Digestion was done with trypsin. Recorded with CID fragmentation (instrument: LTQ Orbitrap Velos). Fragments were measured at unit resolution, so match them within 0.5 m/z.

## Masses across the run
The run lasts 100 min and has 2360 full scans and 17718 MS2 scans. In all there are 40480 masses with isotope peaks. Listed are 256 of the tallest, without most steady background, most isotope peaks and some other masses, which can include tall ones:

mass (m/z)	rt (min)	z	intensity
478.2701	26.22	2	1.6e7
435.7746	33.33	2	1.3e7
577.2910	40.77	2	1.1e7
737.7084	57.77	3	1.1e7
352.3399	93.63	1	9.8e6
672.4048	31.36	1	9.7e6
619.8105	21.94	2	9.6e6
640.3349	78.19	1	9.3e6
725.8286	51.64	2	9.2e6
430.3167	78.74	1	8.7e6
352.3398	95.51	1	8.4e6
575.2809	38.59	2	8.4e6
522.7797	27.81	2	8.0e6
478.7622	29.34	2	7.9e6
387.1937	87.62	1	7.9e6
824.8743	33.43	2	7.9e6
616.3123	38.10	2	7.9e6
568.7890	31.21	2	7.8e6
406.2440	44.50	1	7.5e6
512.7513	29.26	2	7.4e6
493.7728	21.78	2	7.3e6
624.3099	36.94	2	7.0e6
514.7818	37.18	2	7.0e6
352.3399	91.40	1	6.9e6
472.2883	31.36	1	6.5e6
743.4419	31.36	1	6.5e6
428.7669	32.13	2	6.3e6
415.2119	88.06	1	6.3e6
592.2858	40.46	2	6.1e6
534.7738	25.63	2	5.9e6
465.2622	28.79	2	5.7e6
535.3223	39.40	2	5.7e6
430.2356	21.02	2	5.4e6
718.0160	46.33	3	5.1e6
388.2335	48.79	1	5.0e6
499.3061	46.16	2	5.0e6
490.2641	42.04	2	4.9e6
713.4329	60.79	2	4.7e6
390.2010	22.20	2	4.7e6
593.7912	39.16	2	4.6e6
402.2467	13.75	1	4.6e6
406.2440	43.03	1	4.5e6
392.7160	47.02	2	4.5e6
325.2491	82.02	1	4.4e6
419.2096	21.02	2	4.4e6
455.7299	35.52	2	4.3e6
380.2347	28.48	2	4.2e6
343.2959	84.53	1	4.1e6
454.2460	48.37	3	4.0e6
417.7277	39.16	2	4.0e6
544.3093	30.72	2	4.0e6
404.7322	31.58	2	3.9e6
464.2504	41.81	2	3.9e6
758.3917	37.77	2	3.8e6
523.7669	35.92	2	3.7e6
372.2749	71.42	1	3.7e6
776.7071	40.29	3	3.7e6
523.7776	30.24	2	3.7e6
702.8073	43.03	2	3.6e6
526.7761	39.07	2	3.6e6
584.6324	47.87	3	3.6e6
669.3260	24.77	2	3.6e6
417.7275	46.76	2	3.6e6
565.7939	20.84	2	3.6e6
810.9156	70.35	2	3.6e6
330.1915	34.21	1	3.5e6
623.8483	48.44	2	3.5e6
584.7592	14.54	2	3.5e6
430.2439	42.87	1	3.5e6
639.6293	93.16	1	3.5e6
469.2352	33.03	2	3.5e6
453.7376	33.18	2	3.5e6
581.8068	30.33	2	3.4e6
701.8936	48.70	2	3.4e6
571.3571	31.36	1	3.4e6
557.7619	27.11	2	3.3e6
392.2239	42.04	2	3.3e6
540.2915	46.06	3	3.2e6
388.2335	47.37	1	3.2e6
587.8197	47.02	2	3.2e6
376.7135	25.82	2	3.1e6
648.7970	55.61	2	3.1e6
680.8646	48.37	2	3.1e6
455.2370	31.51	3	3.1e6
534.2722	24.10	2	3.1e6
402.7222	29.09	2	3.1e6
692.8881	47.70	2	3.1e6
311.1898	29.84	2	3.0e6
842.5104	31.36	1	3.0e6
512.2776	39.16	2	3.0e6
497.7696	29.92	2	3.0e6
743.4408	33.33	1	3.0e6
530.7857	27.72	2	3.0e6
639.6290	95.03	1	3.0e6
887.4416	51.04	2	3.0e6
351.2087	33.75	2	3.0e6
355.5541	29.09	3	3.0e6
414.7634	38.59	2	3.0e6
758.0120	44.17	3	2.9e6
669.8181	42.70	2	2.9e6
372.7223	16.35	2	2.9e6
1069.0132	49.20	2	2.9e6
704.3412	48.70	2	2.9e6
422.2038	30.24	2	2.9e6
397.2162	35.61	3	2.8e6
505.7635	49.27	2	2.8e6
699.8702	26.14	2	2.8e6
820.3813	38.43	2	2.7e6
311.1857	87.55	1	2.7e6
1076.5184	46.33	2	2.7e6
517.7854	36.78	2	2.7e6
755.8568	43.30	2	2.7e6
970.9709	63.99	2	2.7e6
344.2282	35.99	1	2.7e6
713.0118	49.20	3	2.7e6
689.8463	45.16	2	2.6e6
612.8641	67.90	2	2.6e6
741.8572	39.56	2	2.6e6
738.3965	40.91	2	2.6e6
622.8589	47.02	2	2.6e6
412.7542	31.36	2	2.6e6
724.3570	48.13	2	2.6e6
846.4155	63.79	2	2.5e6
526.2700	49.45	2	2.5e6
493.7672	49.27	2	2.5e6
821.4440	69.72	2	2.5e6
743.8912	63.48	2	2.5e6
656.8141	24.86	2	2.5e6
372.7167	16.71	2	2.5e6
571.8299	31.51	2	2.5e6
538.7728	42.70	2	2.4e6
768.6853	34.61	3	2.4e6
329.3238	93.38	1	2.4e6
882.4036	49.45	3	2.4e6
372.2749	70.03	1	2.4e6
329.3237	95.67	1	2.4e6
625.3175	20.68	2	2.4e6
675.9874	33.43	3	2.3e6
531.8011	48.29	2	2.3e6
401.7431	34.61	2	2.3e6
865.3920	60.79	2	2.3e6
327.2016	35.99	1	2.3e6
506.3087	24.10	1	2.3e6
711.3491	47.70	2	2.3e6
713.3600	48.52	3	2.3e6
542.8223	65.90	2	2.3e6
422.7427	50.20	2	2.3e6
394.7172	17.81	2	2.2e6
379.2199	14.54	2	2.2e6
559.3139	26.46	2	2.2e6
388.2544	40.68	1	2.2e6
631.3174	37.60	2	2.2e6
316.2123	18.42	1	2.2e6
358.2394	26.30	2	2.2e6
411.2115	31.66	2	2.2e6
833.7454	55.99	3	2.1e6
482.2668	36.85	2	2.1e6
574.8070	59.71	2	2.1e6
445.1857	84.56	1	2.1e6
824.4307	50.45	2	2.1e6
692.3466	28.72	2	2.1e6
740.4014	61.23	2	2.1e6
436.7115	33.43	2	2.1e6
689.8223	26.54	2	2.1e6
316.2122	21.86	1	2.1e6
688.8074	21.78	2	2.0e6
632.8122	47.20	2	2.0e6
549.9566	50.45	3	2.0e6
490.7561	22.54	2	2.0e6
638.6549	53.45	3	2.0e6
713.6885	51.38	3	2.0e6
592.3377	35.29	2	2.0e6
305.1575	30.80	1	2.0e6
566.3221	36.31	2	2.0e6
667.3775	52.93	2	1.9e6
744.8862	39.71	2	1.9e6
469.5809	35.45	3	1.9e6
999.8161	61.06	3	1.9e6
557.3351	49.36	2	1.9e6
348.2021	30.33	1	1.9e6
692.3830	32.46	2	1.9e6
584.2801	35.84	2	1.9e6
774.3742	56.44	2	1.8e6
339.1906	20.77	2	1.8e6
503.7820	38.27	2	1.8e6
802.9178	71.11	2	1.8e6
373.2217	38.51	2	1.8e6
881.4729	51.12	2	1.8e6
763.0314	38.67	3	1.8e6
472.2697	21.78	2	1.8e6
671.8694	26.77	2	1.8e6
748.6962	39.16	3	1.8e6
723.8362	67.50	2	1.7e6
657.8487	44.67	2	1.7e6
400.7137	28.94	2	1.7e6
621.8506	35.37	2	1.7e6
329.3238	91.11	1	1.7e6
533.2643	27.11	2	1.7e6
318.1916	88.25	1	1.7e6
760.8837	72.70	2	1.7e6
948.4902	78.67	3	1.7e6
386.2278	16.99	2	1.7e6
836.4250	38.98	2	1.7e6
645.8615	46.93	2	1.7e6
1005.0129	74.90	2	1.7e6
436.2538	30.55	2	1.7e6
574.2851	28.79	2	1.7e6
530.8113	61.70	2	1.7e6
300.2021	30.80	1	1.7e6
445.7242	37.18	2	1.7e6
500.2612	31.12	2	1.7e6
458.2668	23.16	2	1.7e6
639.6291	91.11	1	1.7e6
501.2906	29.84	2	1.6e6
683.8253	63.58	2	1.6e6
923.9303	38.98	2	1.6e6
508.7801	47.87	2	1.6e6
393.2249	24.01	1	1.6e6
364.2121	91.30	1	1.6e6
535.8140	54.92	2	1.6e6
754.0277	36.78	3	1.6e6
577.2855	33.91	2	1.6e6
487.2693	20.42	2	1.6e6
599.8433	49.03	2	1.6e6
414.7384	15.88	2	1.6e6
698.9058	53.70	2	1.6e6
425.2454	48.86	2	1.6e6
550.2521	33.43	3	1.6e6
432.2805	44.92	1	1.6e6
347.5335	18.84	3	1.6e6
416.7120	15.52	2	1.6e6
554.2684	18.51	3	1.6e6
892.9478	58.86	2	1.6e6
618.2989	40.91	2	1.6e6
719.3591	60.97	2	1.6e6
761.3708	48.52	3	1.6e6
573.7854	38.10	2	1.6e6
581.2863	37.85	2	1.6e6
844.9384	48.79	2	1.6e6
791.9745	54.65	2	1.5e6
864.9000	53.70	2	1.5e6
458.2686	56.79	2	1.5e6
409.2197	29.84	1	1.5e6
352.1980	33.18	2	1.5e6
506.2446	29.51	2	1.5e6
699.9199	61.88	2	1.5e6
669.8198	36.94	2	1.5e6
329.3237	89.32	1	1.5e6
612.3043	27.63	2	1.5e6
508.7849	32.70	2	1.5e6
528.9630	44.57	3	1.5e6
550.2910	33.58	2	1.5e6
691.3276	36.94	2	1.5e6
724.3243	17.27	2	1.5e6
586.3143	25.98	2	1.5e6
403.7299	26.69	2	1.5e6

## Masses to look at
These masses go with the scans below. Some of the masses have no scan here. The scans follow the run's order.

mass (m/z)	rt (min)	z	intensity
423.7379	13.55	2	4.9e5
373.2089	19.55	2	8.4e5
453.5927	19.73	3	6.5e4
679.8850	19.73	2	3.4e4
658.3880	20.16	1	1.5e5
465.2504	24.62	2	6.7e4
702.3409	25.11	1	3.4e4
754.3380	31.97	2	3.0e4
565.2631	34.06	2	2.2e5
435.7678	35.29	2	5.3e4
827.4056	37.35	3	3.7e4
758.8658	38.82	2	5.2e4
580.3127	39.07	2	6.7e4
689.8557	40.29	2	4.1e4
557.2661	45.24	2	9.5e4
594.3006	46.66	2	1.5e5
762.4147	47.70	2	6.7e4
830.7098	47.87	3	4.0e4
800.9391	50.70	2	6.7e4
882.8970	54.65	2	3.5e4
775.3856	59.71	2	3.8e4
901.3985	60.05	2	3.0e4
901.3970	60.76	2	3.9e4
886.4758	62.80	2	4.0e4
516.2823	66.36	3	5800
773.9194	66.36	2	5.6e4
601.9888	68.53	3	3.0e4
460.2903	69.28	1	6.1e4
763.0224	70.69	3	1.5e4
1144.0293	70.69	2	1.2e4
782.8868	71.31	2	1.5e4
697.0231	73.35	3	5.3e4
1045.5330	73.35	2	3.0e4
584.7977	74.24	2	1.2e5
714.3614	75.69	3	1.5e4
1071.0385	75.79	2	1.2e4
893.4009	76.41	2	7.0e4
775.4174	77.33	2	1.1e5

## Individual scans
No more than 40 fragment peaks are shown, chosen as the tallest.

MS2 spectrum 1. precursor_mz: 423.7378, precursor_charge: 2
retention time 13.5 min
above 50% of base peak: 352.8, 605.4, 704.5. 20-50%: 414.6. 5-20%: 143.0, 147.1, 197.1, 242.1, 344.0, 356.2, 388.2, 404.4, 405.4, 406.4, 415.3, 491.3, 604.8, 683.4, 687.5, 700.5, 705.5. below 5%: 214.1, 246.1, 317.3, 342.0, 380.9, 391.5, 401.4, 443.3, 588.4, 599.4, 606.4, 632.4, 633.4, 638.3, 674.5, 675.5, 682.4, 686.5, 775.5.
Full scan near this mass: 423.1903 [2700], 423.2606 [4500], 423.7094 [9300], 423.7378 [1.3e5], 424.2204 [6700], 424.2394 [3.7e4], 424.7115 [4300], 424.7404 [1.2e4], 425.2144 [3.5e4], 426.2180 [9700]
Peak assignments: [(147.1, "y1 +K"), (317.3, "y3 +AV"), (404.4, "y4 +S"), (491.3, "y5 +S"), (605.4, "y6 +N"), (704.5, "y7 +V"), (352.8, "y7 2+"), (775.5, "y8 +A"), (388.2, "y8 2+"), (143.0, "b2 +AA"), (242.1, "b3 +V"), (356.2, "b4 +N"), (443.3, "b5 +S"), (700.5, "b8 +SAV"), (588.4, "y6-NH3"), (686.5, "y7-H2O"), (687.5, "y7-NH3"), (344.0, "y7-H2O 2+"), (682.4, "b8-H2O"), (683.4, "b8-NH3"), (214.1, "a3"), (414.6, "precursor-H2O 2+"), (606.4, "y6 isotope"), (705.5, "y7 isotope")]
Rank 1: AAVNSSAVK, probability 99%

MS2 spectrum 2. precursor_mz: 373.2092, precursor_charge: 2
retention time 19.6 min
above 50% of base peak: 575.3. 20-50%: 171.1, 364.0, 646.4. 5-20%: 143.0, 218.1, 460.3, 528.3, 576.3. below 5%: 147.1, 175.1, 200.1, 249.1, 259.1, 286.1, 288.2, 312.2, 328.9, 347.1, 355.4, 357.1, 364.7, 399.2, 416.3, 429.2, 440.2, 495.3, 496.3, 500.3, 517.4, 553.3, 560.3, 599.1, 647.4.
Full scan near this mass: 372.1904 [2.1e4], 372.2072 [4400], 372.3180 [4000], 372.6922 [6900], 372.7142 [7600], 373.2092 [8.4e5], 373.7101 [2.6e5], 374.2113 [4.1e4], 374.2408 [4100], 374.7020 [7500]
Peak assignments: [(147.1, "y1 +K"), (218.1, "y2 +A"), (347.1, "y3 +E"), (460.3, "y4 +L"), (575.3, "y5 +D"), (288.2, "y5 2+"), (171.1, "b2 +LG"), (286.1, "b3 +D"), (399.2, "b4 +L"), (528.3, "b5 +E"), (143.0, "a2"), (364.0, "precursor-H2O 2+"), (576.3, "y5 isotope")]
Rank 1: LGDLEAK, probability 45% / IGDIEAK, probability 45%
The I/L forms fit the peaks equally well.

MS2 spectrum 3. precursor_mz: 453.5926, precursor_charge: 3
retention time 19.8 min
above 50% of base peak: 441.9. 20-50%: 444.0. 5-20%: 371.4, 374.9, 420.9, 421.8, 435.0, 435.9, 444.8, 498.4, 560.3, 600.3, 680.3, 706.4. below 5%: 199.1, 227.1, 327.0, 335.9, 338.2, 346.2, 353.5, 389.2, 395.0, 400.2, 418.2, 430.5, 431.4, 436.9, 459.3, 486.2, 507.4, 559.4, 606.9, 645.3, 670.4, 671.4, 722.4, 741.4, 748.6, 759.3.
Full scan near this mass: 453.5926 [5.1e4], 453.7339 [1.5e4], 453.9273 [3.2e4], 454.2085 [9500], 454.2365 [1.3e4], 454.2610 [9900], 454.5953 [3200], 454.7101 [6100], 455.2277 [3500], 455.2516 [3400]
Peak assignments: [(346.2, "y3 +AQK"), (459.3, "y4 +I"), (560.3, "y5 +T"), (759.3, "y7 +AQ"), (559.4, "y10 2+ +QTE"), (600.3, "b5"), (671.4, "b6 +A"), (400.2, "b7 2+ +Q"), (507.4, "b9 2+ +TI"), (435.9, "y8-H2O 2+"), (441.9, "b8-H2O 2+")]
Rank 1: KLQTEAQTIAQK, probability 99%

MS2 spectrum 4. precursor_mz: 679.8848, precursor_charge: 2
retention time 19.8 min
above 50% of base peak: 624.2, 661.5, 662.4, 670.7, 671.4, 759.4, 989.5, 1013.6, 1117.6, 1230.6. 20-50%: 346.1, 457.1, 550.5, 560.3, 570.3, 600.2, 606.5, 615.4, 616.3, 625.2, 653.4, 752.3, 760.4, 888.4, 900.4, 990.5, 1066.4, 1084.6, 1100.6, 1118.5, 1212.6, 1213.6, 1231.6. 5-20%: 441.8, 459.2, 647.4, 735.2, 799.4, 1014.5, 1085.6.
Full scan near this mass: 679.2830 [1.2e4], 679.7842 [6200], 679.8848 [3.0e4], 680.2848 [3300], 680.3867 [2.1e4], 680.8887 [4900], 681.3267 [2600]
The same neutral mass as scan 3, at another charge and at about the same time. Recurring here: scan 3's b5, y3, y4, y5 and y7.
Peak assignments: [(346.1, "y3 +AQK"), (459.2, "y4 +I"), (560.3, "y5 +T"), (759.4, "y7 +AQ"), (888.4, "y8 +E"), (989.5, "y9 +T"), (1117.6, "y10 +Q"), (1230.6, "y11 +L"), (600.2, "b5"), (799.4, "b7 +AQ"), (900.4, "b8 +T"), (1013.6, "b9 +I"), (1084.6, "b10 +A"), (1212.6, "b11 +Q"), (653.4, "b6-H2O"), (670.7, "precursor-H2O 2+"), (760.4, "y7 isotope"), (990.5, "y9 isotope"), (1014.5, "b9 isotope"), (1085.6, "b10 isotope"), (1118.5, "y10 isotope"), (1231.6, "y11 isotope")]
Rank 1: KLQTEAQTIAQK, probability 99%

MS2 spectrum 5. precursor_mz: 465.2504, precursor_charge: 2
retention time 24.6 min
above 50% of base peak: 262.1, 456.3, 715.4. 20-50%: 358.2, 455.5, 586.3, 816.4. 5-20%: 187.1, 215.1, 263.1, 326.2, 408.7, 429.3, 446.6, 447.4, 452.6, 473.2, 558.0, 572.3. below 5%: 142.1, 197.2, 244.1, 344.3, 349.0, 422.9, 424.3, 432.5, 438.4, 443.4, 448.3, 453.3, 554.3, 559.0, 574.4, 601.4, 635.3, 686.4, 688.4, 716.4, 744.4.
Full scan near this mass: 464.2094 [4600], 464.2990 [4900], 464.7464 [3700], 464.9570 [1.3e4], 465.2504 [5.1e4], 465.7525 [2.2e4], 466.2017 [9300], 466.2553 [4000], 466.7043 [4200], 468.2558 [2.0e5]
Peak assignments: [(358.2, "y3 +PNK"), (473.2, "y4 +D"), (586.3, "y5 +I"), (715.4, "y6 +E"), (816.4, "y7 +T"), (408.7, "y7 2+"), (215.1, "b2 +IT"), (344.3, "b3 +E"), (572.3, "b5 +ID"), (244.1, "y2-NH3"), (197.2, "b2-H2O"), (326.2, "b3-H2O"), (554.3, "b5-H2O"), (187.1, "a2"), (429.3, "a4"), (456.3, "precursor-H2O 2+"), (716.4, "y6 isotope")]
Rank 1: ITEIDPNK, probability 95%

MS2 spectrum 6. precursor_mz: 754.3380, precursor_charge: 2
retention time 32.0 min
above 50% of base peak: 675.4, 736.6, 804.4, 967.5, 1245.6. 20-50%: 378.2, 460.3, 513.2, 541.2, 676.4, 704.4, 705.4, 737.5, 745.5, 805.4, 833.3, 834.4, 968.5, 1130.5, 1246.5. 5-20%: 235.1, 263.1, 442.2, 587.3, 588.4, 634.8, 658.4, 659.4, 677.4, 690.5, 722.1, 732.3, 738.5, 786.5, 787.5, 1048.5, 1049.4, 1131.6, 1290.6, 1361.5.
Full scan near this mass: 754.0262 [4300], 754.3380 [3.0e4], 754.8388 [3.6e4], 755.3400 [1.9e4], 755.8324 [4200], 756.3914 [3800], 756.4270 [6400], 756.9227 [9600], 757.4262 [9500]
Peak assignments: [(460.3, "y4"), (588.4, "y5 +Q"), (675.4, "y6 +S"), (804.4, "y7 +E"), (967.5, "y8 +Y"), (1130.5, "y9 +Y"), (1245.6, "y10 +D"), (263.1, "b2 +VY"), (378.2, "b3 +D"), (541.2, "b4 +Y"), (704.4, "b5 +Y"), (833.3, "b6 +E"), (1048.5, "b8 +SQ"), (1290.6, "b10 +NQ"), (1361.5, "b11 +A"), (442.2, "y4-H2O"), (658.4, "y6-NH3"), (787.5, "y7-NH3"), (235.1, "a2"), (745.5, "precursor-H2O 2+"), (676.4, "y6 isotope"), (705.4, "b5 isotope"), (805.4, "y7 isotope"), (834.4, "b6 isotope"), (968.5, "y8 isotope"), (1049.4, "b8 isotope"), (1131.6, "y9 isotope"), (1246.5, "y10 isotope")]
Rank 1: VYDYYESQNQAK, probability 99%

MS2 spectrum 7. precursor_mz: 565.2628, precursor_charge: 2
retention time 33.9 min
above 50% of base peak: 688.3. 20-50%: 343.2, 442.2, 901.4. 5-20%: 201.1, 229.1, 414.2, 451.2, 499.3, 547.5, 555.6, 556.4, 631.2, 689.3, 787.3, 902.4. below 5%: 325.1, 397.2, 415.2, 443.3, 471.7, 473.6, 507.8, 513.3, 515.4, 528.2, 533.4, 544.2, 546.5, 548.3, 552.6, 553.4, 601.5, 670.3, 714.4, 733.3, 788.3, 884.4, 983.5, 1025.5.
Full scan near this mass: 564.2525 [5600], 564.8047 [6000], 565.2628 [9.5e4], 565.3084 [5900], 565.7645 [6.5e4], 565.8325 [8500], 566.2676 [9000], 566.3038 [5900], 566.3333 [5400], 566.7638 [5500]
Peak assignments: [(397.2, "y3 +SYK"), (544.2, "y4 +M[+15.9949]"), (631.2, "y5 +S"), (688.3, "y6 +G"), (787.3, "y7 +V"), (901.4, "y8 +N"), (451.2, "y8 2+"), (507.8, "y9 2+ +I"), (229.1, "b2 +DI"), (343.2, "b3 +N"), (442.2, "b4 +V"), (499.3, "b5 +G"), (733.3, "b7 +SM[+15.9949]"), (983.5, "b9 +SY"), (670.3, "y6-H2O"), (884.4, "y8-NH3"), (325.1, "b3-H2O"), (201.1, "a2"), (414.2, "a4"), (443.3, "b4 isotope"), (689.3, "y6 isotope"), (788.3, "y7 isotope"), (902.4, "y8 isotope")]
Rank 1: DINVGSM[+15.9949]SYK, probability 99%

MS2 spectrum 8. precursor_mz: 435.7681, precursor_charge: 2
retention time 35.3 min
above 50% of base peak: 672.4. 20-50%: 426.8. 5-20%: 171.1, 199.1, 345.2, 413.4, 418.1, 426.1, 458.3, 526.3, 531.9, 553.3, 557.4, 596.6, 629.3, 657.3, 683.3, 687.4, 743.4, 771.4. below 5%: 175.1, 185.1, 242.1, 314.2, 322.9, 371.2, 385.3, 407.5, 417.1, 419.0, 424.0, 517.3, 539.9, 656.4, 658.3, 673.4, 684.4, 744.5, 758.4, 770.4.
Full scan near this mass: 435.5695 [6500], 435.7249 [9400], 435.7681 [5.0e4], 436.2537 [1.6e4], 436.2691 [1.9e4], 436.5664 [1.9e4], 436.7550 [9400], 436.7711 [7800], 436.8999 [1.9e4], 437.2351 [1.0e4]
Peak assignments: [(345.2, "y3 +TPK"), (458.3, "y4 +L"), (557.4, "y5 +V"), (672.4, "y6 +D"), (771.4, "y7 +V"), (199.1, "b2 +VV"), (314.2, "b3 +D"), (413.4, "b4 +V"), (526.3, "b5 +L"), (171.1, "a2"), (426.8, "precursor-H2O 2+"), (673.4, "y6 isotope")]
Rank 1: VVDVLTPK, probability 99%

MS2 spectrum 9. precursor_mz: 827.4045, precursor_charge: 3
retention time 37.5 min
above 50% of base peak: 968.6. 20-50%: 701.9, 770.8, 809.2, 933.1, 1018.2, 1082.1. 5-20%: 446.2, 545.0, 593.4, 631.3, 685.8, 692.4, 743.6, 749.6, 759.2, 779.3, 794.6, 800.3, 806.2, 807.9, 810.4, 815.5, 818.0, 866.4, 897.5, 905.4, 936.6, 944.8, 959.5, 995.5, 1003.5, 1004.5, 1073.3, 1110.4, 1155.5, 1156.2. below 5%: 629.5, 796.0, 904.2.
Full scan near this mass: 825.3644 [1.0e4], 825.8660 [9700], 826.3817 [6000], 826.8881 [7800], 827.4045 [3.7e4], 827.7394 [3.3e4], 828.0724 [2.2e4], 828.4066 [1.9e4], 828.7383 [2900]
Peak assignments: [(593.4, "y5"), (692.4, "y6 +V"), (779.3, "y7 +S"), (866.4, "y8 +S"), (995.5, "y9 +E"), (1110.4, "y10 +D"), (897.5, "y16 2+"), (933.1, "y17 2+ +A"), (968.6, "y18 2+ +A"), (1018.2, "y19 2+ +V"), (1082.1, "y20 2+ +Q"), (1155.5, "y21 2+ +M[+15.9949]"), (770.8, "y21 3+"), (794.6, "y22 3+ +A"), (446.2, "b4"), (629.5, "b12 2+"), (685.8, "b13 2+ +L"), (743.6, "b14 2+ +D"), (807.9, "b15 2+ +E"), (944.8, "b18 2+ +SSV"), (959.5, "y18-H2O 2+"), (1073.3, "y20-H2O 2+")]
Rank 1: VAM[+15.9949]QVAAM[+15.9949]RPVALDESSVSEETK, probability 99%

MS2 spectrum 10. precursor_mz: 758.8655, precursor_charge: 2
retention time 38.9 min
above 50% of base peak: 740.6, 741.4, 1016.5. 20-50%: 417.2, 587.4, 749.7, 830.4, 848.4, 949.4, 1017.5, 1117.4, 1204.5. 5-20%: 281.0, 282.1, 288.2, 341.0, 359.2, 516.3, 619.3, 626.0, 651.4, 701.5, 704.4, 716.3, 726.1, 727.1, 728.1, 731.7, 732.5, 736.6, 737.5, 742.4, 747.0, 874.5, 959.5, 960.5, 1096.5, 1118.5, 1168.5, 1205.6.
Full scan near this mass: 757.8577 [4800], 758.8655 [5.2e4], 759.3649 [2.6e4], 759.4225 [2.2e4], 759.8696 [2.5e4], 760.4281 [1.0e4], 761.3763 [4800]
Peak assignments: [(288.2, "y2 +LR"), (417.2, "y3 +E"), (516.3, "y4 +V"), (587.4, "y5 +A"), (716.3, "y6 +E"), (830.4, "y7 +N"), (959.5, "y8 +E"), (1016.5, "y9 +G"), (1117.4, "y10 +T"), (1204.5, "y11 +S"), (701.5, "y14-H2O 2+"), (749.7, "precursor-H2O 2+"), (1017.5, "y9 isotope"), (1118.5, "y10 isotope"), (1205.6, "y11 isotope")]
Rank 1: PSGASTGENEAVELR, probability 99%

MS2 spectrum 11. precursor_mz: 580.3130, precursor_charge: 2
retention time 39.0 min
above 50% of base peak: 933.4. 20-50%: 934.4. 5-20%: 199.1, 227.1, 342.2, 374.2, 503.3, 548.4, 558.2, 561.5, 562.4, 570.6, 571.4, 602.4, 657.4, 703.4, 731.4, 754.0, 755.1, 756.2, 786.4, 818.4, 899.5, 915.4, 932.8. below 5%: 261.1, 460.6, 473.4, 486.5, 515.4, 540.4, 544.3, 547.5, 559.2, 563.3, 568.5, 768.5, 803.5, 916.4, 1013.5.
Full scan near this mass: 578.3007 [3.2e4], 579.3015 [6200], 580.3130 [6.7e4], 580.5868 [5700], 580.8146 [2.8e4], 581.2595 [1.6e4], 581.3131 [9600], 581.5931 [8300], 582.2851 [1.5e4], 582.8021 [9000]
Peak assignments: [(261.1, "y2 +NK"), (374.2, "y3 +I"), (503.3, "y4 +E"), (602.4, "y5 +V"), (731.4, "y6 +E"), (818.4, "y7 +S"), (933.4, "y8 +D"), (227.1, "b2 +LI"), (342.2, "b3 +D"), (558.2, "b5 +SE"), (657.4, "b6 +V"), (786.4, "b7 +E"), (899.5, "b8 +I"), (1013.5, "b9 +N"), (915.4, "y8-H2O"), (540.4, "b5-H2O"), (768.5, "b7-H2O"), (199.1, "a2"), (571.4, "precursor-H2O 2+"), (559.2, "b5 isotope"), (934.4, "y8 isotope")]
Rank 1: LIDSEVEINK, probability 99%

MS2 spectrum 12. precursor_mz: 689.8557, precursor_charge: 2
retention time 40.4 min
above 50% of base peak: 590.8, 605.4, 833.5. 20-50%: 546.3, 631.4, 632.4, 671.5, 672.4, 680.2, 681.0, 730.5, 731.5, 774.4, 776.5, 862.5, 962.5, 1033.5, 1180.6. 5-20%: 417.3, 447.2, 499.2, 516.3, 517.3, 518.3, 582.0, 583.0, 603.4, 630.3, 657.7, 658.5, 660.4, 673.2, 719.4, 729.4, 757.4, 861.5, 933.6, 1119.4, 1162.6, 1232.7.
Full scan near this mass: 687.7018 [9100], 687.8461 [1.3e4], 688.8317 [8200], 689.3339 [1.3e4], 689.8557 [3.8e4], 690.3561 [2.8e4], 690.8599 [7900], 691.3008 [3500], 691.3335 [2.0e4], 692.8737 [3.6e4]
Peak assignments: [(605.4, "y5"), (719.4, "y6 +N"), (776.5, "y7 +G"), (833.5, "y8 +G"), (962.5, "y9 +E"), (1033.5, "y10 +A"), (517.3, "y10 2+"), (1180.6, "y11 +F"), (590.8, "y11 2+"), (417.3, "b4"), (546.3, "b5 +E"), (603.4, "b6 +G"), (660.4, "b7 +G"), (774.4, "b8 +N"), (1119.4, "b11 +PTM[+15.9949]"), (1232.7, "b12 +L"), (1162.6, "y11-H2O"), (757.4, "b8-NH3"), (681.0, "precursor-H2O 2+")]
Rank 1: VVFAEGGNPTM[+15.9949]LK, probability 99%

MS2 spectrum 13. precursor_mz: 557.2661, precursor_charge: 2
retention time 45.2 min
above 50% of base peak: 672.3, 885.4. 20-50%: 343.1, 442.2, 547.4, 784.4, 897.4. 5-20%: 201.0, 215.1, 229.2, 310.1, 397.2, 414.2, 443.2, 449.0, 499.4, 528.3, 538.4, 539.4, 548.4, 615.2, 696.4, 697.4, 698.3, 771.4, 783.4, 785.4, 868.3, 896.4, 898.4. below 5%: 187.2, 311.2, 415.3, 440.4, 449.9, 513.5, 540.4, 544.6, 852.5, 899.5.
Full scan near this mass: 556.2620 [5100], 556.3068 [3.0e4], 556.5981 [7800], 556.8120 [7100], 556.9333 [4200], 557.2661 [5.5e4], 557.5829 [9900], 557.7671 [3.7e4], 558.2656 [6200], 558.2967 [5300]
Against scan 7, the neutral mass is about 15.99 Da lighter. Shared peaks include that scan's b2, b3, b4 and y3. Shifted by that mass: that scan's y4 to 528.3, y5 to 615.2, y6 to 672.3, y7 to 771.4, y8 to 885.4.
Peak assignments: [(310.1, "y2 +YK"), (397.2, "y3 +S"), (528.3, "y4 +M"), (615.2, "y5 +S"), (672.3, "y6 +G"), (771.4, "y7 +V"), (885.4, "y8 +N"), (229.2, "b2 +DI"), (343.1, "b3 +N"), (442.2, "b4 +V"), (868.3, "y8-NH3"), (201.0, "a2"), (414.2, "a4")]
Rank 1: DINVGSMSYK, probability 99%

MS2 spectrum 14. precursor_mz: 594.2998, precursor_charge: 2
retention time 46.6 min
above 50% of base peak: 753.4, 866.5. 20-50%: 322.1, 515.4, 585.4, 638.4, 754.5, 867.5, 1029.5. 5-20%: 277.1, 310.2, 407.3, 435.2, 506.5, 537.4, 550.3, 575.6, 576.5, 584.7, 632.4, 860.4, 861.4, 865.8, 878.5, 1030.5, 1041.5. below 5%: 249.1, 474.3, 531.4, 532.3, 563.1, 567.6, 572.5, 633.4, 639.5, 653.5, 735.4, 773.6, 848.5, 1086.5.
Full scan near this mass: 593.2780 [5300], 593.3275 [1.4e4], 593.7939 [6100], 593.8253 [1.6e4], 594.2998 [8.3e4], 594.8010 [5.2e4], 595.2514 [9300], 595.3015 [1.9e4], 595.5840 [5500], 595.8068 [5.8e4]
Peak assignments: [(310.2, "y2 +YK"), (537.4, "y4 +NL"), (638.4, "y5 +T"), (753.4, "y6 +D"), (866.5, "y7 +L"), (1029.5, "y8 +Y"), (515.4, "y8 2+"), (1086.5, "y9 +G"), (322.1, "b3 +TGY"), (435.2, "b4 +L"), (550.3, "b5 +D"), (878.5, "b8 +TNL"), (1041.5, "b9 +Y"), (735.4, "y6-H2O"), (848.5, "y7-H2O"), (532.3, "b5-H2O"), (860.4, "b8-H2O"), (407.3, "a4"), (585.4, "precursor-H2O 2+"), (639.5, "y5 isotope"), (754.5, "y6 isotope"), (867.5, "y7 isotope"), (1030.5, "y8 isotope")]
Rank 1: TGYLDTNLYK, probability 99%

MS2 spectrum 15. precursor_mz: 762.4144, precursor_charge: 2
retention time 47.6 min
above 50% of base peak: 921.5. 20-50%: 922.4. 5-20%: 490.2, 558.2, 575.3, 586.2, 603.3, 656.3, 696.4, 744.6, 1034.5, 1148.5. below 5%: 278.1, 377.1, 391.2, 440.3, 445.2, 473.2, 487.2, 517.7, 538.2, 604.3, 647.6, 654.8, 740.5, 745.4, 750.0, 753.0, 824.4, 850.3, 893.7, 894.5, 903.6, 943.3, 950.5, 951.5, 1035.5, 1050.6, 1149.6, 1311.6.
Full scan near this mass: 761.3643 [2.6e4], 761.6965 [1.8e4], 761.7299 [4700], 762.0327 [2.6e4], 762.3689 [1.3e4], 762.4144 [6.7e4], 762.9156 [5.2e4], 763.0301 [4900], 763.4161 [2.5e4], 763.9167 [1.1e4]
Peak assignments: [(538.2, "y4"), (696.4, "y6 +GT"), (824.4, "y7 +Q"), (921.5, "y8 +P"), (1034.5, "y9 +L"), (517.7, "y9 2+"), (1148.5, "y10 +N"), (1311.6, "y11 +Y"), (656.3, "y11 2+"), (490.2, "b4"), (603.3, "b5 +L"), (1149.6, "b10"), (903.6, "y8-H2O"), (473.2, "b4-NH3"), (586.2, "b5-NH3"), (575.3, "a5"), (604.3, "b5 isotope"), (922.4, "y8 isotope"), (1035.5, "y9 isotope")]
Rank 1: IVYNLPQGTYTVR, probability 99%

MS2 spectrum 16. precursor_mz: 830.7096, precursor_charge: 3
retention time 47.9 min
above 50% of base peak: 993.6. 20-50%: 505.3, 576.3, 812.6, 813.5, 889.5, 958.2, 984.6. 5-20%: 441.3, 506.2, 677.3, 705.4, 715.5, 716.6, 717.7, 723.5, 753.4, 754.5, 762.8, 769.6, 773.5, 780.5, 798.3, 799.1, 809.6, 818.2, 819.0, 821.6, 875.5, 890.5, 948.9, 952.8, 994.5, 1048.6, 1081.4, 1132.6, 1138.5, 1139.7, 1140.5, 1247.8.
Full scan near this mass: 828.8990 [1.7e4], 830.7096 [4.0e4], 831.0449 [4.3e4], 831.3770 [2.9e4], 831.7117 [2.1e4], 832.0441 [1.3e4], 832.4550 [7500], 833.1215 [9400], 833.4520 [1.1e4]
Peak assignments: [(505.3, "y4"), (576.3, "y5 +A"), (723.5, "y6 +F"), (780.5, "y7 +G"), (1138.5, "y11"), (762.8, "b14 2+"), (958.2, "b18 2+"), (993.6, "b19 2+ +A"), (875.5, "b17-H2O 2+"), (948.9, "b18-H2O 2+"), (984.6, "b19-H2O 2+"), (1081.4, "y10 or b9"), (506.2, "y4 isotope")]
Rank 1: KVLEDM[+15.9949]GYETGLGDEGGFAPNM[+15.9949]K, probability 90%

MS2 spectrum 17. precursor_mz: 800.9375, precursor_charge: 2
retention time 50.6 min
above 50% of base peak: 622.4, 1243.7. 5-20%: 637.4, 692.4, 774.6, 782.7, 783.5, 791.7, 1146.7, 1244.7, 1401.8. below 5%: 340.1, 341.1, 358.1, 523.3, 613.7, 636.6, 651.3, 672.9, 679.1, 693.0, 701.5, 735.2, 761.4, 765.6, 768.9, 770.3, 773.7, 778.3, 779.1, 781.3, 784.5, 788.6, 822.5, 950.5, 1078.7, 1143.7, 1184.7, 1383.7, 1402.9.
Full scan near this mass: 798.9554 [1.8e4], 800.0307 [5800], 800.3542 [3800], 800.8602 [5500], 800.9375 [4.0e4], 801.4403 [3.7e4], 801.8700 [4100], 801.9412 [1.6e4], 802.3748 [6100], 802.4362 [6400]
Peak assignments: [(523.3, "y5"), (822.5, "y8 +SVI"), (950.5, "y9 +Q"), (1146.7, "y11 +PV"), (1243.7, "y12 +P"), (622.4, "y12 2+"), (672.9, "y13 2+ +T"), (1401.8, "y14 +G"), (765.6, "y15 2+ +Q"), (358.1, "b4"), (651.3, "b7 +PPV"), (1078.7, "b11"), (692.4, "y14-H2O 2+"), (340.1, "b4-H2O"), (761.4, "b8-H2O"), (1244.7, "y12 isotope"), (1402.9, "y14 isotope")]
Rank 1: AQGTPPVQSVIFSAAK, probability 99%

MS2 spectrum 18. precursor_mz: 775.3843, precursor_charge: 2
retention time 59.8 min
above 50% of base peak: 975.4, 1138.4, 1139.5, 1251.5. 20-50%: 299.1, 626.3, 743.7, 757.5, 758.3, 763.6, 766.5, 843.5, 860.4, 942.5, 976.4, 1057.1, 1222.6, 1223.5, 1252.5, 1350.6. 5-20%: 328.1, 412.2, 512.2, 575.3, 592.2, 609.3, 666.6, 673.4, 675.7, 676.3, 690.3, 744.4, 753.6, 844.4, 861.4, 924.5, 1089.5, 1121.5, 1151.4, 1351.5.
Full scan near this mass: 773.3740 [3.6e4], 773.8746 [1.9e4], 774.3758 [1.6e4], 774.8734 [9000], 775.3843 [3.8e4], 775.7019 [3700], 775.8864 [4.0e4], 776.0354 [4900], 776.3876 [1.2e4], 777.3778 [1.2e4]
Peak assignments: [(328.1, "y3 +TAH"), (512.2, "y5 +LA"), (626.3, "y6 +N"), (860.4, "y8 +SF"), (975.4, "y9 +D"), (1138.4, "y10 +Y"), (1251.5, "y11 +I"), (1350.6, "y12 +V"), (676.3, "y12 2+"), (299.1, "b3 +AQV"), (412.2, "b4 +I"), (575.3, "b5 +Y"), (690.3, "b6 +D"), (924.5, "b8 +SF"), (1151.4, "b10 +NL"), (1222.6, "b11 +A"), (609.3, "y6-NH3"), (1121.5, "y10-NH3"), (673.4, "b6-NH3"), (766.5, "precursor-H2O 2+"), (861.4, "y8 isotope"), (976.4, "y9 isotope"), (1139.5, "y10 isotope"), (1223.5, "b11 isotope"), (1252.5, "y11 isotope"), (1351.5, "y12 isotope")]
Rank 1: AQVIYDSFNLATAH, probability 99%

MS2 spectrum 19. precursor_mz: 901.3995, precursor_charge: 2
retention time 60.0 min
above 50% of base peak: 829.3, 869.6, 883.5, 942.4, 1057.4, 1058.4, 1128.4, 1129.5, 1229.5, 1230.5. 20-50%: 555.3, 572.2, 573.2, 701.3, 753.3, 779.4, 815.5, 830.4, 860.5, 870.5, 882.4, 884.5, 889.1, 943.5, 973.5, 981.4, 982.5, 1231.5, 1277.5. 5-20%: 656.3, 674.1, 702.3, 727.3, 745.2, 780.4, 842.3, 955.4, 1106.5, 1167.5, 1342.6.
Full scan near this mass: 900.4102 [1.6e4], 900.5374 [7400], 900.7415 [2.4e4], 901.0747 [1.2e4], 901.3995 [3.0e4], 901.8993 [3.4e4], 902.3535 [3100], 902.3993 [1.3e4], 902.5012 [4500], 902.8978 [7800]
Peak assignments: [(572.2, "y4"), (701.3, "y5 +E"), (829.3, "y6 +Q"), (942.4, "y7 +I"), (1057.4, "y8 +D"), (1128.4, "y9 +A"), (1229.5, "y10 +T"), (1342.6, "y11 +L"), (815.5, "y14 2+ +GDD"), (573.2, "b6"), (745.2, "b8 +TA"), (973.5, "b10 +DI"), (656.3, "b7-H2O"), (727.3, "b8-H2O"), (842.3, "b9-H2O"), (955.4, "b10-H2O"), (555.3, "b6-H2O or y4-NH3"), (702.3, "y5 isotope"), (830.4, "y6 isotope"), (943.5, "y7 isotope"), (1129.5, "y9 isotope")]
Rank 1: TAGDDLTADIQEYM[+15.9949]SR, probability 99%

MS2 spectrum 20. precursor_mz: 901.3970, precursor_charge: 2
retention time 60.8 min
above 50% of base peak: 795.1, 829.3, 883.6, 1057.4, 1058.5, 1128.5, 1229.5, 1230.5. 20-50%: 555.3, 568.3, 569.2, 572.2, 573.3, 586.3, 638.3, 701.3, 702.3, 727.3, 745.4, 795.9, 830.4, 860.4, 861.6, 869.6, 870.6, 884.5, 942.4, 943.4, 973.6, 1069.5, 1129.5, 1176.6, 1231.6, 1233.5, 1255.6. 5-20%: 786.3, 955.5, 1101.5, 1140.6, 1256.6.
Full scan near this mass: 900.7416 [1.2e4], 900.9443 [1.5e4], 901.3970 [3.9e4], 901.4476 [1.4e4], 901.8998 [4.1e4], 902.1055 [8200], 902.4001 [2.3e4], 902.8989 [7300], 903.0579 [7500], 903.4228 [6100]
Same precursor as scan 19. Shared peaks include scan 19's b10, y4, y5, y6, y7, y8, y9 and y10.
Peak assignments: [(572.2, "y4"), (701.3, "y5 +E"), (829.3, "y6 +Q"), (942.4, "y7 +I"), (1057.4, "y8 +D"), (1128.5, "y9 +A"), (1229.5, "y10 +T"), (745.4, "b8"), (860.4, "b9 +D"), (973.6, "b10 +I"), (1101.5, "b11 +Q"), (555.3, "b6-H2O"), (727.3, "b8-H2O"), (955.5, "b10-H2O"), (702.3, "y5 isotope"), (830.4, "y6 isotope"), (943.4, "y7 isotope"), (1058.5, "y8 isotope"), (1129.5, "y9 isotope")]
Rank 1: TAGDDLTADIQEYM[+15.9949]SR, probability 90%

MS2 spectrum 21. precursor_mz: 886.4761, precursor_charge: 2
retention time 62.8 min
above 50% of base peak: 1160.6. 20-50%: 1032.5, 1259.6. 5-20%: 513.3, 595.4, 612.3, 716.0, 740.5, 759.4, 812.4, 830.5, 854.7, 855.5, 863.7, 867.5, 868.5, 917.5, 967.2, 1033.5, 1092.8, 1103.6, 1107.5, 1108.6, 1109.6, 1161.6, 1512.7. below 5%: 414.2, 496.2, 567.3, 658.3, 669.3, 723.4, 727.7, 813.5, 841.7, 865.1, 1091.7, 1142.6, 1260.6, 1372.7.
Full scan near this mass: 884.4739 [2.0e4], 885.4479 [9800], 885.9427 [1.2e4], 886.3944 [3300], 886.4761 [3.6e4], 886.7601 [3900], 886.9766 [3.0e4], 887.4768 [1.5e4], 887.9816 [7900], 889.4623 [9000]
Peak assignments: [(658.3, "y6"), (759.4, "y7 +T"), (830.5, "y8 +A"), (917.5, "y9 +S"), (1032.5, "y10 +D"), (1103.6, "y11 +A"), (1160.6, "y12 +G"), (1259.6, "y13 +V"), (1372.7, "y14 +L"), (513.3, "b5"), (612.3, "b6 +V"), (669.3, "b7 +G"), (740.5, "b8 +A"), (855.5, "b9 +D"), (1512.7, "b16"), (812.4, "y8-H2O"), (1142.6, "y12-H2O"), (496.2, "b5-NH3"), (595.4, "b6-NH3"), (723.4, "b8-NH3"), (1033.5, "y10 isotope"), (1161.6, "y12 isotope"), (1260.6, "y13 isotope")]
Rank 1: VNADLVGADSATDLAVLK, probability 99%

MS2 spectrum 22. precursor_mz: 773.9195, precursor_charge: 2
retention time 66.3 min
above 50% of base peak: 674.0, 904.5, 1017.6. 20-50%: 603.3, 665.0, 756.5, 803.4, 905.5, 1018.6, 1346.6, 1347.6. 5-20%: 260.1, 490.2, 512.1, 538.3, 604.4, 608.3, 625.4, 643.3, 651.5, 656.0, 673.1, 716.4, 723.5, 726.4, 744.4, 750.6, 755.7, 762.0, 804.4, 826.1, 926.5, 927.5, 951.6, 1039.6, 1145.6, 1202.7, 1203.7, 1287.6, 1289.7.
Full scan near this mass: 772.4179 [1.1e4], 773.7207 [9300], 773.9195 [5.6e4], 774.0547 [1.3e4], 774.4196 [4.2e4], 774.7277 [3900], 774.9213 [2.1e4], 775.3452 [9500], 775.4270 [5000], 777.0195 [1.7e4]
Peak assignments: [(260.1, "y2 +IK"), (490.2, "y4 +DD"), (603.3, "y5 +L"), (716.4, "y6 +I"), (803.4, "y7 +S"), (904.5, "y8 +T"), (1017.6, "y9 +I"), (1145.6, "y10 +Q"), (1202.7, "y11 +G"), (1289.7, "y12 +S"), (1346.6, "y13 +G"), (674.0, "y13 2+"), (723.5, "y14 2+ +V"), (643.3, "b7"), (744.4, "b8 +T"), (1287.6, "b13"), (665.0, "y13-H2O 2+"), (512.1, "b6-H2O"), (625.4, "b7-H2O"), (726.4, "b8-H2O"), (926.5, "b10-H2O"), (1039.6, "b11-H2O"), (604.4, "y5 isotope"), (804.4, "y7 isotope"), (905.5, "y8 isotope"), (1018.6, "y9 isotope"), (1203.7, "y11 isotope"), (1347.6, "y13 isotope")]
Rank 1: TVGSGQITSILDDIK, probability 99%

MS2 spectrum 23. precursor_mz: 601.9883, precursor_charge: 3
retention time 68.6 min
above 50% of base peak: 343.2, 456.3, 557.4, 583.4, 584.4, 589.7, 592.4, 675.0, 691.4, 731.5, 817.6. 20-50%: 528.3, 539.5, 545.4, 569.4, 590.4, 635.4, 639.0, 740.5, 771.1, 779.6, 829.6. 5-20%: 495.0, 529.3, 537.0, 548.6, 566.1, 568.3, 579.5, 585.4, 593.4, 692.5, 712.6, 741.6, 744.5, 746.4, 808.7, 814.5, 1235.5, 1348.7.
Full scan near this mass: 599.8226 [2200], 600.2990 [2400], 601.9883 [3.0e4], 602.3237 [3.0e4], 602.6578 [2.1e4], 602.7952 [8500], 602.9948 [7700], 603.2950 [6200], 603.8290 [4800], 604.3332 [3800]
Peak assignments: [(343.2, "y3 +PVK"), (456.3, "y4 +L"), (569.4, "y5 +I"), (740.5, "y7 +GN"), (557.4, "y10 2+ +DEE"), (639.0, "y11 2+ +Y"), (712.6, "y12 2+ +F"), (817.6, "y14 2+ +PL"), (528.3, "b5"), (691.4, "b6 +Y"), (1235.5, "b11"), (1348.7, "b12 +I"), (675.0, "b12 2+"), (731.5, "b13 2+ +L"), (829.6, "b15 2+ +PV"), (808.7, "y14-H2O 2+"), (771.1, "b14-H2O 2+"), (529.3, "b5 isotope"), (692.5, "b6 isotope"), (741.6, "y7 isotope")]
Rank 1: VAPLFYDEEGNILPVK, probability 99%

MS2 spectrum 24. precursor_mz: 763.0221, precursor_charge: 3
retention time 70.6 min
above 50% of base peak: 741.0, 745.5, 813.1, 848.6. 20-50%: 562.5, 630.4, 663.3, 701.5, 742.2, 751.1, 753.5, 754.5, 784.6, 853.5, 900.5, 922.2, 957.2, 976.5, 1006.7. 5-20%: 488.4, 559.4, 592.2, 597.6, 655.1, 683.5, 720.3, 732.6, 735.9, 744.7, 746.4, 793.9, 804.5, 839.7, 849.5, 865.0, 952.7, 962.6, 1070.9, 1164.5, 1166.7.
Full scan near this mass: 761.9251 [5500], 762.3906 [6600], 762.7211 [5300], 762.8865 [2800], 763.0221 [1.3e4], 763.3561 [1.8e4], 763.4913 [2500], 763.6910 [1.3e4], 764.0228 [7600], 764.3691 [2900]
Peak assignments: [(488.4, "y4"), (559.4, "y5 +A"), (630.4, "y6 +A"), (701.5, "y7 +A"), (976.5, "y9 +QM[+15.9949]"), (562.5, "y10 2+ +F"), (655.1, "y12 2+ +GQ"), (683.5, "y13 2+ +G"), (741.0, "y14 2+ +D"), (784.6, "y15 2+ +S"), (813.1, "y16 2+ +G"), (592.2, "b5"), (663.3, "b6 +A"), (720.3, "b7 +G"), (1164.5, "b12"), (793.9, "b15 2+ +FQM[+15.9949]"), (865.0, "b17 2+ +AA"), (900.5, "b18 2+ +A"), (957.2, "b19 2+ +L"), (1006.7, "b20 2+ +V"), (1070.9, "b21 2+ +E"), (848.6, "y17 2+ or y8"), (922.2, "y18 2+ or b9")]
Rank 1: TDLDFAGSDGGQFQM[+15.9949]AAALVEK, probability 99%

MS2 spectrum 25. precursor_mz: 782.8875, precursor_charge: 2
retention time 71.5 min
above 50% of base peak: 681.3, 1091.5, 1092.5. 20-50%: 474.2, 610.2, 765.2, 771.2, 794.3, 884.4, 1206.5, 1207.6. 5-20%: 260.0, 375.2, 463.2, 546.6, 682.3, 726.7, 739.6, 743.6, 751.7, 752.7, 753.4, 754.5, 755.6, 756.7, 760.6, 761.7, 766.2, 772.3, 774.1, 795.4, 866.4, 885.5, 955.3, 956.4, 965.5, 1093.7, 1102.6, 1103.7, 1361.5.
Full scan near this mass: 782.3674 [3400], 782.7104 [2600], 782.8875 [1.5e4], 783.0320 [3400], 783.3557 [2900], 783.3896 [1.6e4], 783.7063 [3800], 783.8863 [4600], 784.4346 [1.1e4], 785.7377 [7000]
Peak assignments: [(463.2, "y4"), (610.2, "y5 +F"), (681.3, "y6 +A"), (794.3, "y7 +I"), (1091.5, "y10 +PSL"), (546.6, "y10 2+"), (1206.5, "y11 +D"), (739.6, "y14 2+ +GDV"), (260.0, "b3 +SGD"), (474.2, "b5 +VD"), (771.2, "b8 +PSL"), (884.4, "b9 +I"), (955.3, "b10 +A"), (1102.6, "b11 +F"), (1361.5, "b13 +MQ"), (753.4, "b8-H2O"), (866.4, "b9-H2O"), (774.1, "precursor-H2O 2+"), (682.3, "y6 isotope"), (772.3, "b8 isotope"), (795.4, "y7 isotope"), (885.5, "b9 isotope"), (956.4, "b10 isotope"), (1092.5, "y10 isotope"), (1103.7, "b11 isotope"), (1207.6, "y11 isotope")]
Rank 1: SGDVDPSLIAFMQGK, probability 99%

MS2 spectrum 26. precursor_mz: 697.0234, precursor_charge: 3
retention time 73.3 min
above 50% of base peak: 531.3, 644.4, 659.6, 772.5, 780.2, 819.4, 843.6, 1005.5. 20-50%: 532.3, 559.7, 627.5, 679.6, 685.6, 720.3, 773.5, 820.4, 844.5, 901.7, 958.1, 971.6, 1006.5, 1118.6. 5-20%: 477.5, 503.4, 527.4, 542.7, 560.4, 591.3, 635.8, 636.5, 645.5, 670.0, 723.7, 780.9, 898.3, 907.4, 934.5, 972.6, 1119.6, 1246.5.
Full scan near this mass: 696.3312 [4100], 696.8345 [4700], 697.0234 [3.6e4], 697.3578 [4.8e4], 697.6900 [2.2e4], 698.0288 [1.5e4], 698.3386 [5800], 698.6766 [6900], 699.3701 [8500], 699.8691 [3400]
Peak assignments: [(531.3, "y4"), (644.4, "y5 +I"), (772.5, "y6 +Q"), (843.6, "y7 +A"), (971.6, "y8 +K"), (635.8, "y11 2+ +DAL"), (819.4, "b8"), (934.5, "b9 +D"), (1005.5, "b10 +A"), (503.4, "b10 2+"), (1118.6, "b11 +L"), (559.7, "b11 2+"), (1246.5, "b12 +K"), (659.6, "b13 2+ +A"), (723.7, "b14 2+ +Q"), (780.2, "b15 2+ +I"), (532.3, "y4 isotope"), (645.5, "y5 isotope"), (773.5, "y6 isotope"), (820.4, "b8 isotope"), (844.5, "y7 isotope"), (972.6, "y8 isotope"), (1006.5, "b10 isotope"), (1119.6, "b11 isotope")]
Rank 1: DADFADALDALKAQITPWK, probability 90%

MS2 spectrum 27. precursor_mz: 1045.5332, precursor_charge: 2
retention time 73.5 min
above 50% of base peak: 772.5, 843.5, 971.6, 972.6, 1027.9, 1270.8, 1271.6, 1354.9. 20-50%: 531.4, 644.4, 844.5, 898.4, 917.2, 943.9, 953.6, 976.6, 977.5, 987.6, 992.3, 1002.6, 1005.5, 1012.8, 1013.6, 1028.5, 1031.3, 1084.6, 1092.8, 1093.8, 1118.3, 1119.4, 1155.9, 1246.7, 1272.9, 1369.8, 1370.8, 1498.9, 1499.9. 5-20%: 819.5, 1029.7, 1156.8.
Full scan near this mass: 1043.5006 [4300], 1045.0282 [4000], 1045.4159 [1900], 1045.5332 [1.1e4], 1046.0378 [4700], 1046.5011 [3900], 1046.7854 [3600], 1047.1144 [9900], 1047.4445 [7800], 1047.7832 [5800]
Peak assignments: [(531.4, "y4"), (644.4, "y5 +I"), (772.5, "y6 +Q"), (843.5, "y7 +A"), (971.6, "y8 +K"), (1084.6, "y9 +L"), (1155.9, "y10 +A"), (1270.8, "y11 +D"), (987.6, "y18 2+"), (819.5, "b8"), (1005.5, "b10 +DA"), (1246.7, "b12 +LK"), (953.6, "y8-H2O"), (844.5, "y7 isotope"), (972.6, "y8 isotope"), (1156.8, "y10 isotope"), (1271.6, "y11 isotope")]
Rank 1: DADFADALDALKAQITPWK isolated at M+1, probability 99%

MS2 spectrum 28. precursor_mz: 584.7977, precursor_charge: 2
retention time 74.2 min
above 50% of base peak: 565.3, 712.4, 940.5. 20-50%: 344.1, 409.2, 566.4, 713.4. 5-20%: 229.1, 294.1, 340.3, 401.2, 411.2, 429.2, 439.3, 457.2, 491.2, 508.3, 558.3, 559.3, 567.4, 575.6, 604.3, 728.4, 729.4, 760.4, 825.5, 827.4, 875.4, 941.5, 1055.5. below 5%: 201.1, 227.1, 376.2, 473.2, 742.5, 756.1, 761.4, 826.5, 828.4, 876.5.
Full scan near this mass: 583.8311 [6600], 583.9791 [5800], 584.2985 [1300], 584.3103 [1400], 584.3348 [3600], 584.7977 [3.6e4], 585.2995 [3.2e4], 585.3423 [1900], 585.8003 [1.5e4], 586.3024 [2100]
Peak assignments: [(294.1, "y2 +FK"), (409.2, "y3 +D"), (508.3, "y4 +V"), (565.3, "y5 +G"), (712.4, "y6 +F"), (825.5, "y7 +L"), (940.5, "y8 +D"), (1055.5, "y9 +D"), (229.1, "b2 +LD"), (344.1, "b3 +D"), (457.2, "b4 +L"), (604.3, "b5 +F"), (760.4, "b7 +GV"), (875.4, "b8 +D"), (439.3, "b4-H2O"), (742.5, "b7-H2O"), (201.1, "a2"), (429.2, "a4"), (575.6, "precursor-H2O 2+"), (566.4, "y5 isotope"), (713.4, "y6 isotope"), (761.4, "b7 isotope"), (826.5, "y7 isotope"), (876.5, "b8 isotope"), (941.5, "y8 isotope")]
Rank 1: LDDLFGVDFK, probability 99%

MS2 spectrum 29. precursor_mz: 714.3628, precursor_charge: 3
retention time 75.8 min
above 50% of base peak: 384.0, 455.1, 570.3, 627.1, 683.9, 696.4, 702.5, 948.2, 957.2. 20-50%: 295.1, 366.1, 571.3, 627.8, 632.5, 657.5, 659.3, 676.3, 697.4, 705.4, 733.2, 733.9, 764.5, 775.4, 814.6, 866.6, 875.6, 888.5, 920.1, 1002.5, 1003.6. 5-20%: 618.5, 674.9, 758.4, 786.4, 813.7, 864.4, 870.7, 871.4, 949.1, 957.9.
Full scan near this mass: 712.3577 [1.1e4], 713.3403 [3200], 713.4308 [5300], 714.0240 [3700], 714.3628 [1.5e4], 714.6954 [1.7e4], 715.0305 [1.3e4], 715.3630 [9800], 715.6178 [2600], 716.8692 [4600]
Peak assignments: [(570.3, "y6"), (864.4, "y8 +M[+15.9949]F"), (627.1, "y13 2+"), (683.9, "y14 2+ +L"), (733.2, "y15 2+ +V"), (875.6, "y18 2+ +GNI"), (957.2, "y19 2+ +Y"), (676.3, "b6"), (775.4, "b7 +V"), (888.5, "b8 +L"), (786.4, "b15 2+"), (920.1, "b18 2+ +PGI"), (618.5, "y13-H2O 2+"), (674.9, "y14-H2O 2+"), (659.3, "b6-NH3"), (758.4, "b7-NH3"), (871.4, "b8-NH3"), (571.3, "y6 isotope")]
Rank 1: DLYGNIVLSGGSTM[+15.9949]FPGIAGR, probability 90%

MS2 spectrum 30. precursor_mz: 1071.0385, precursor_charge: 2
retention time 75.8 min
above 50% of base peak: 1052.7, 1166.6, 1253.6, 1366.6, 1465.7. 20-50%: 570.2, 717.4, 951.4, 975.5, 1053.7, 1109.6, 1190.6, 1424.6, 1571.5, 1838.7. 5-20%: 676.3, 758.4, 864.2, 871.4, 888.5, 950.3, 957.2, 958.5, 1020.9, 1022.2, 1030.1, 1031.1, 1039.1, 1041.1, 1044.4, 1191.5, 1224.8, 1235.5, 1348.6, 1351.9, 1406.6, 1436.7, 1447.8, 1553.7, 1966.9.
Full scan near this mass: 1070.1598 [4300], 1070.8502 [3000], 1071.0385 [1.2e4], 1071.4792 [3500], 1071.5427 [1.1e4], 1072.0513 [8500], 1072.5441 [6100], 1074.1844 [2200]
The same neutral mass as scan 29, in a different charge state and at about the same time. Recurring here: scan 29's b6, b8, y6, y8 and y19 2+.
Peak assignments: [(570.2, "y6"), (717.4, "y7 +F"), (864.2, "y8 +M[+15.9949]"), (1052.7, "y10 +ST"), (1109.6, "y11 +G"), (1166.6, "y12 +G"), (1253.6, "y13 +S"), (1366.6, "y14 +L"), (1465.7, "y15 +V"), (957.2, "y19 2+"), (676.3, "b6"), (888.5, "b8 +VL"), (975.5, "b9 +S"), (1424.6, "b14"), (1571.5, "b15 +F"), (1838.7, "b18 +PGI"), (1966.9, "b20 +AG"), (1235.5, "y13-H2O"), (1348.6, "y14-H2O"), (1447.8, "y15-H2O"), (758.4, "b7-NH3"), (871.4, "b8-NH3"), (958.5, "b9-NH3"), (1406.6, "b14-H2O"), (1553.7, "b15-H2O"), (1053.7, "y10 isotope")]
Rank 1: DLYGNIVLSGGSTM[+15.9949]FPGIAGR, probability 98%

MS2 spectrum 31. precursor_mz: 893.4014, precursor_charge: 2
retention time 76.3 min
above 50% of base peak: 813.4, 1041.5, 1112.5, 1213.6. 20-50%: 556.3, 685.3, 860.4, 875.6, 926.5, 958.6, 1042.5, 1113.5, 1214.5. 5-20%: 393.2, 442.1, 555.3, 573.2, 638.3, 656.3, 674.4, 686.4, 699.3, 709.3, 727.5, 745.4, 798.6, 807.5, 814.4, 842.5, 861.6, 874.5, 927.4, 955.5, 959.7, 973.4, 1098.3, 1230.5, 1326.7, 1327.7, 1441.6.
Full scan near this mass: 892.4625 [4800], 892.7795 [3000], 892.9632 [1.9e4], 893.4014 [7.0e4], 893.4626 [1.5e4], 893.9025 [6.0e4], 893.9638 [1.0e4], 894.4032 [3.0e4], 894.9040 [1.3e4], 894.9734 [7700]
Against scan 20, this peptide measures about 15.99 Da lighter. Shared peaks include scan 20's b8, b9 and b10. Shifted by that mass: scan 20's y4 to 556.3, y5 to 685.3, y6 to 813.4, y7 to 926.5, y8 to 1041.5.
Peak assignments: [(393.2, "y3 +MSR"), (556.3, "y4 +Y"), (685.3, "y5 +E"), (813.4, "y6 +Q"), (926.5, "y7 +I"), (1041.5, "y8 +D"), (1112.5, "y9 +A"), (1213.6, "y10 +T"), (1326.7, "y11 +L"), (1441.6, "y12 +D"), (807.5, "y14 2+ +GD"), (573.2, "b6"), (674.4, "b7 +T"), (745.4, "b8 +A"), (860.4, "b9 +D"), (973.4, "b10 +I"), (1230.5, "b12 +QE"), (798.6, "y14-H2O 2+"), (442.1, "b5-H2O"), (555.3, "b6-H2O"), (656.3, "b7-H2O"), (955.5, "b10-H2O"), (686.4, "y5 isotope"), (814.4, "y6 isotope"), (861.6, "b9 isotope"), (927.4, "y7 isotope"), (1042.5, "y8 isotope"), (1113.5, "y9 isotope"), (1214.5, "y10 isotope"), (1327.7, "y11 isotope")]
Rank 1: TAGDDLTADIQEYMSR, probability 99%

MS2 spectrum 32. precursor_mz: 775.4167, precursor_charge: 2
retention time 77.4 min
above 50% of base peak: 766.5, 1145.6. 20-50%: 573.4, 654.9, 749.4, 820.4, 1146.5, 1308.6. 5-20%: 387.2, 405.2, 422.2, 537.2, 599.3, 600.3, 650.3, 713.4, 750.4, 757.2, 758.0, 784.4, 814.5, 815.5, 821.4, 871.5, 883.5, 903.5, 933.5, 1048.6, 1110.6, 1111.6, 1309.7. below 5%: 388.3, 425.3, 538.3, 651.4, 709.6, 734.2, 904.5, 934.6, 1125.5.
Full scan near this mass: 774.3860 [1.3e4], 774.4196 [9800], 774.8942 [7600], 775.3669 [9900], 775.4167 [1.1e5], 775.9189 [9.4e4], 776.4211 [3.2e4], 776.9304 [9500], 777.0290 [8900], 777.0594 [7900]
Peak assignments: [(422.2, "y4"), (537.2, "y5 +D"), (650.3, "y6 +L"), (749.4, "y7 +V"), (820.4, "y8 +A"), (933.5, "y9 +L"), (1048.6, "y10 +D"), (1145.6, "y11 +P"), (573.4, "y11 2+"), (1308.6, "y12 +Y"), (654.9, "y12 2+"), (387.2, "b3-H2O"), (599.3, "b5-H2O"), (600.3, "b5-NH3"), (713.4, "b6-NH3"), (784.4, "b7-NH3"), (883.5, "b8-NH3"), (1110.6, "b10-H2O"), (766.5, "precursor-H2O 2+"), (538.3, "y5 isotope"), (651.4, "y6 isotope"), (750.4, "y7 isotope"), (821.4, "y8 isotope"), (934.6, "y9 isotope"), (1146.5, "y11 isotope"), (1309.7, "y12 isotope")]
Rank 1: QIYPDLAVLDAFGK, probability 99%

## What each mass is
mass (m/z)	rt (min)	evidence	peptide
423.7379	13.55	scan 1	AAVNSSAVK
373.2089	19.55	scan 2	LGDLEAK (I or L uncertain)
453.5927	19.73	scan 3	KLQTEAQTIAQK
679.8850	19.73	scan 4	KLQTEAQTIAQK
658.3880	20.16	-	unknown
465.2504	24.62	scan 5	ITEIDPNK
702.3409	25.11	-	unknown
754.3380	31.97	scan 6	VYDYYESQNQAK
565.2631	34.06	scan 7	DINVGSM[+15.9949]SYK
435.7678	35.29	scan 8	VVDVLTPK
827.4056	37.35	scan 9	VAM[+15.9949]QVAAM[+15.9949]RPVALDESSVSEETK
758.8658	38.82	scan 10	PSGASTGENEAVELR
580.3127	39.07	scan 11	LIDSEVEINK
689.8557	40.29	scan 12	VVFAEGGNPTM[+15.9949]LK
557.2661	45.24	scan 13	DINVGSMSYK
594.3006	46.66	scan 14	TGYLDTNLYK
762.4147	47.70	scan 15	IVYNLPQGTYTVR
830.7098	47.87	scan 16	KVLEDM[+15.9949]GYETGLGDEGGFAPNM[+15.9949]K
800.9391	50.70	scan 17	AQGTPPVQSVIFSAAK
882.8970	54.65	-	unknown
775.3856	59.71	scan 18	AQVIYDSFNLATAH
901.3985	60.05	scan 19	TAGDDLTADIQEYM[+15.9949]SR
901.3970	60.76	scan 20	TAGDDLTADIQEYM[+15.9949]SR
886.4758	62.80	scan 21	VNADLVGADSATDLAVLK
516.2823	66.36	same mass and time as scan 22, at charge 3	TVGSGQITSILDDIK
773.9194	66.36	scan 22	TVGSGQITSILDDIK
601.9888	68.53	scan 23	VAPLFYDEEGNILPVK
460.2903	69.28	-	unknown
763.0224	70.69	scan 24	TDLDFAGSDGGQFQM[+15.9949]AAALVEK
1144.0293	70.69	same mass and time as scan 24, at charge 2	TDLDFAGSDGGQFQM[+15.9949]AAALVEK
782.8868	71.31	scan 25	SGDVDPSLIAFMQGK
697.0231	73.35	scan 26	DADFADALDALKAQITPWK
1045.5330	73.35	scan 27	DADFADALDALKAQITPWK isolated at M+1
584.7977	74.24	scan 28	LDDLFGVDFK
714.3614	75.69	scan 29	DLYGNIVLSGGSTM[+15.9949]FPGIAGR
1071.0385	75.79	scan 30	DLYGNIVLSGGSTM[+15.9949]FPGIAGR
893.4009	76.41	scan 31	TAGDDLTADIQEYMSR
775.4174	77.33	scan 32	QIYPDLAVLDAFGK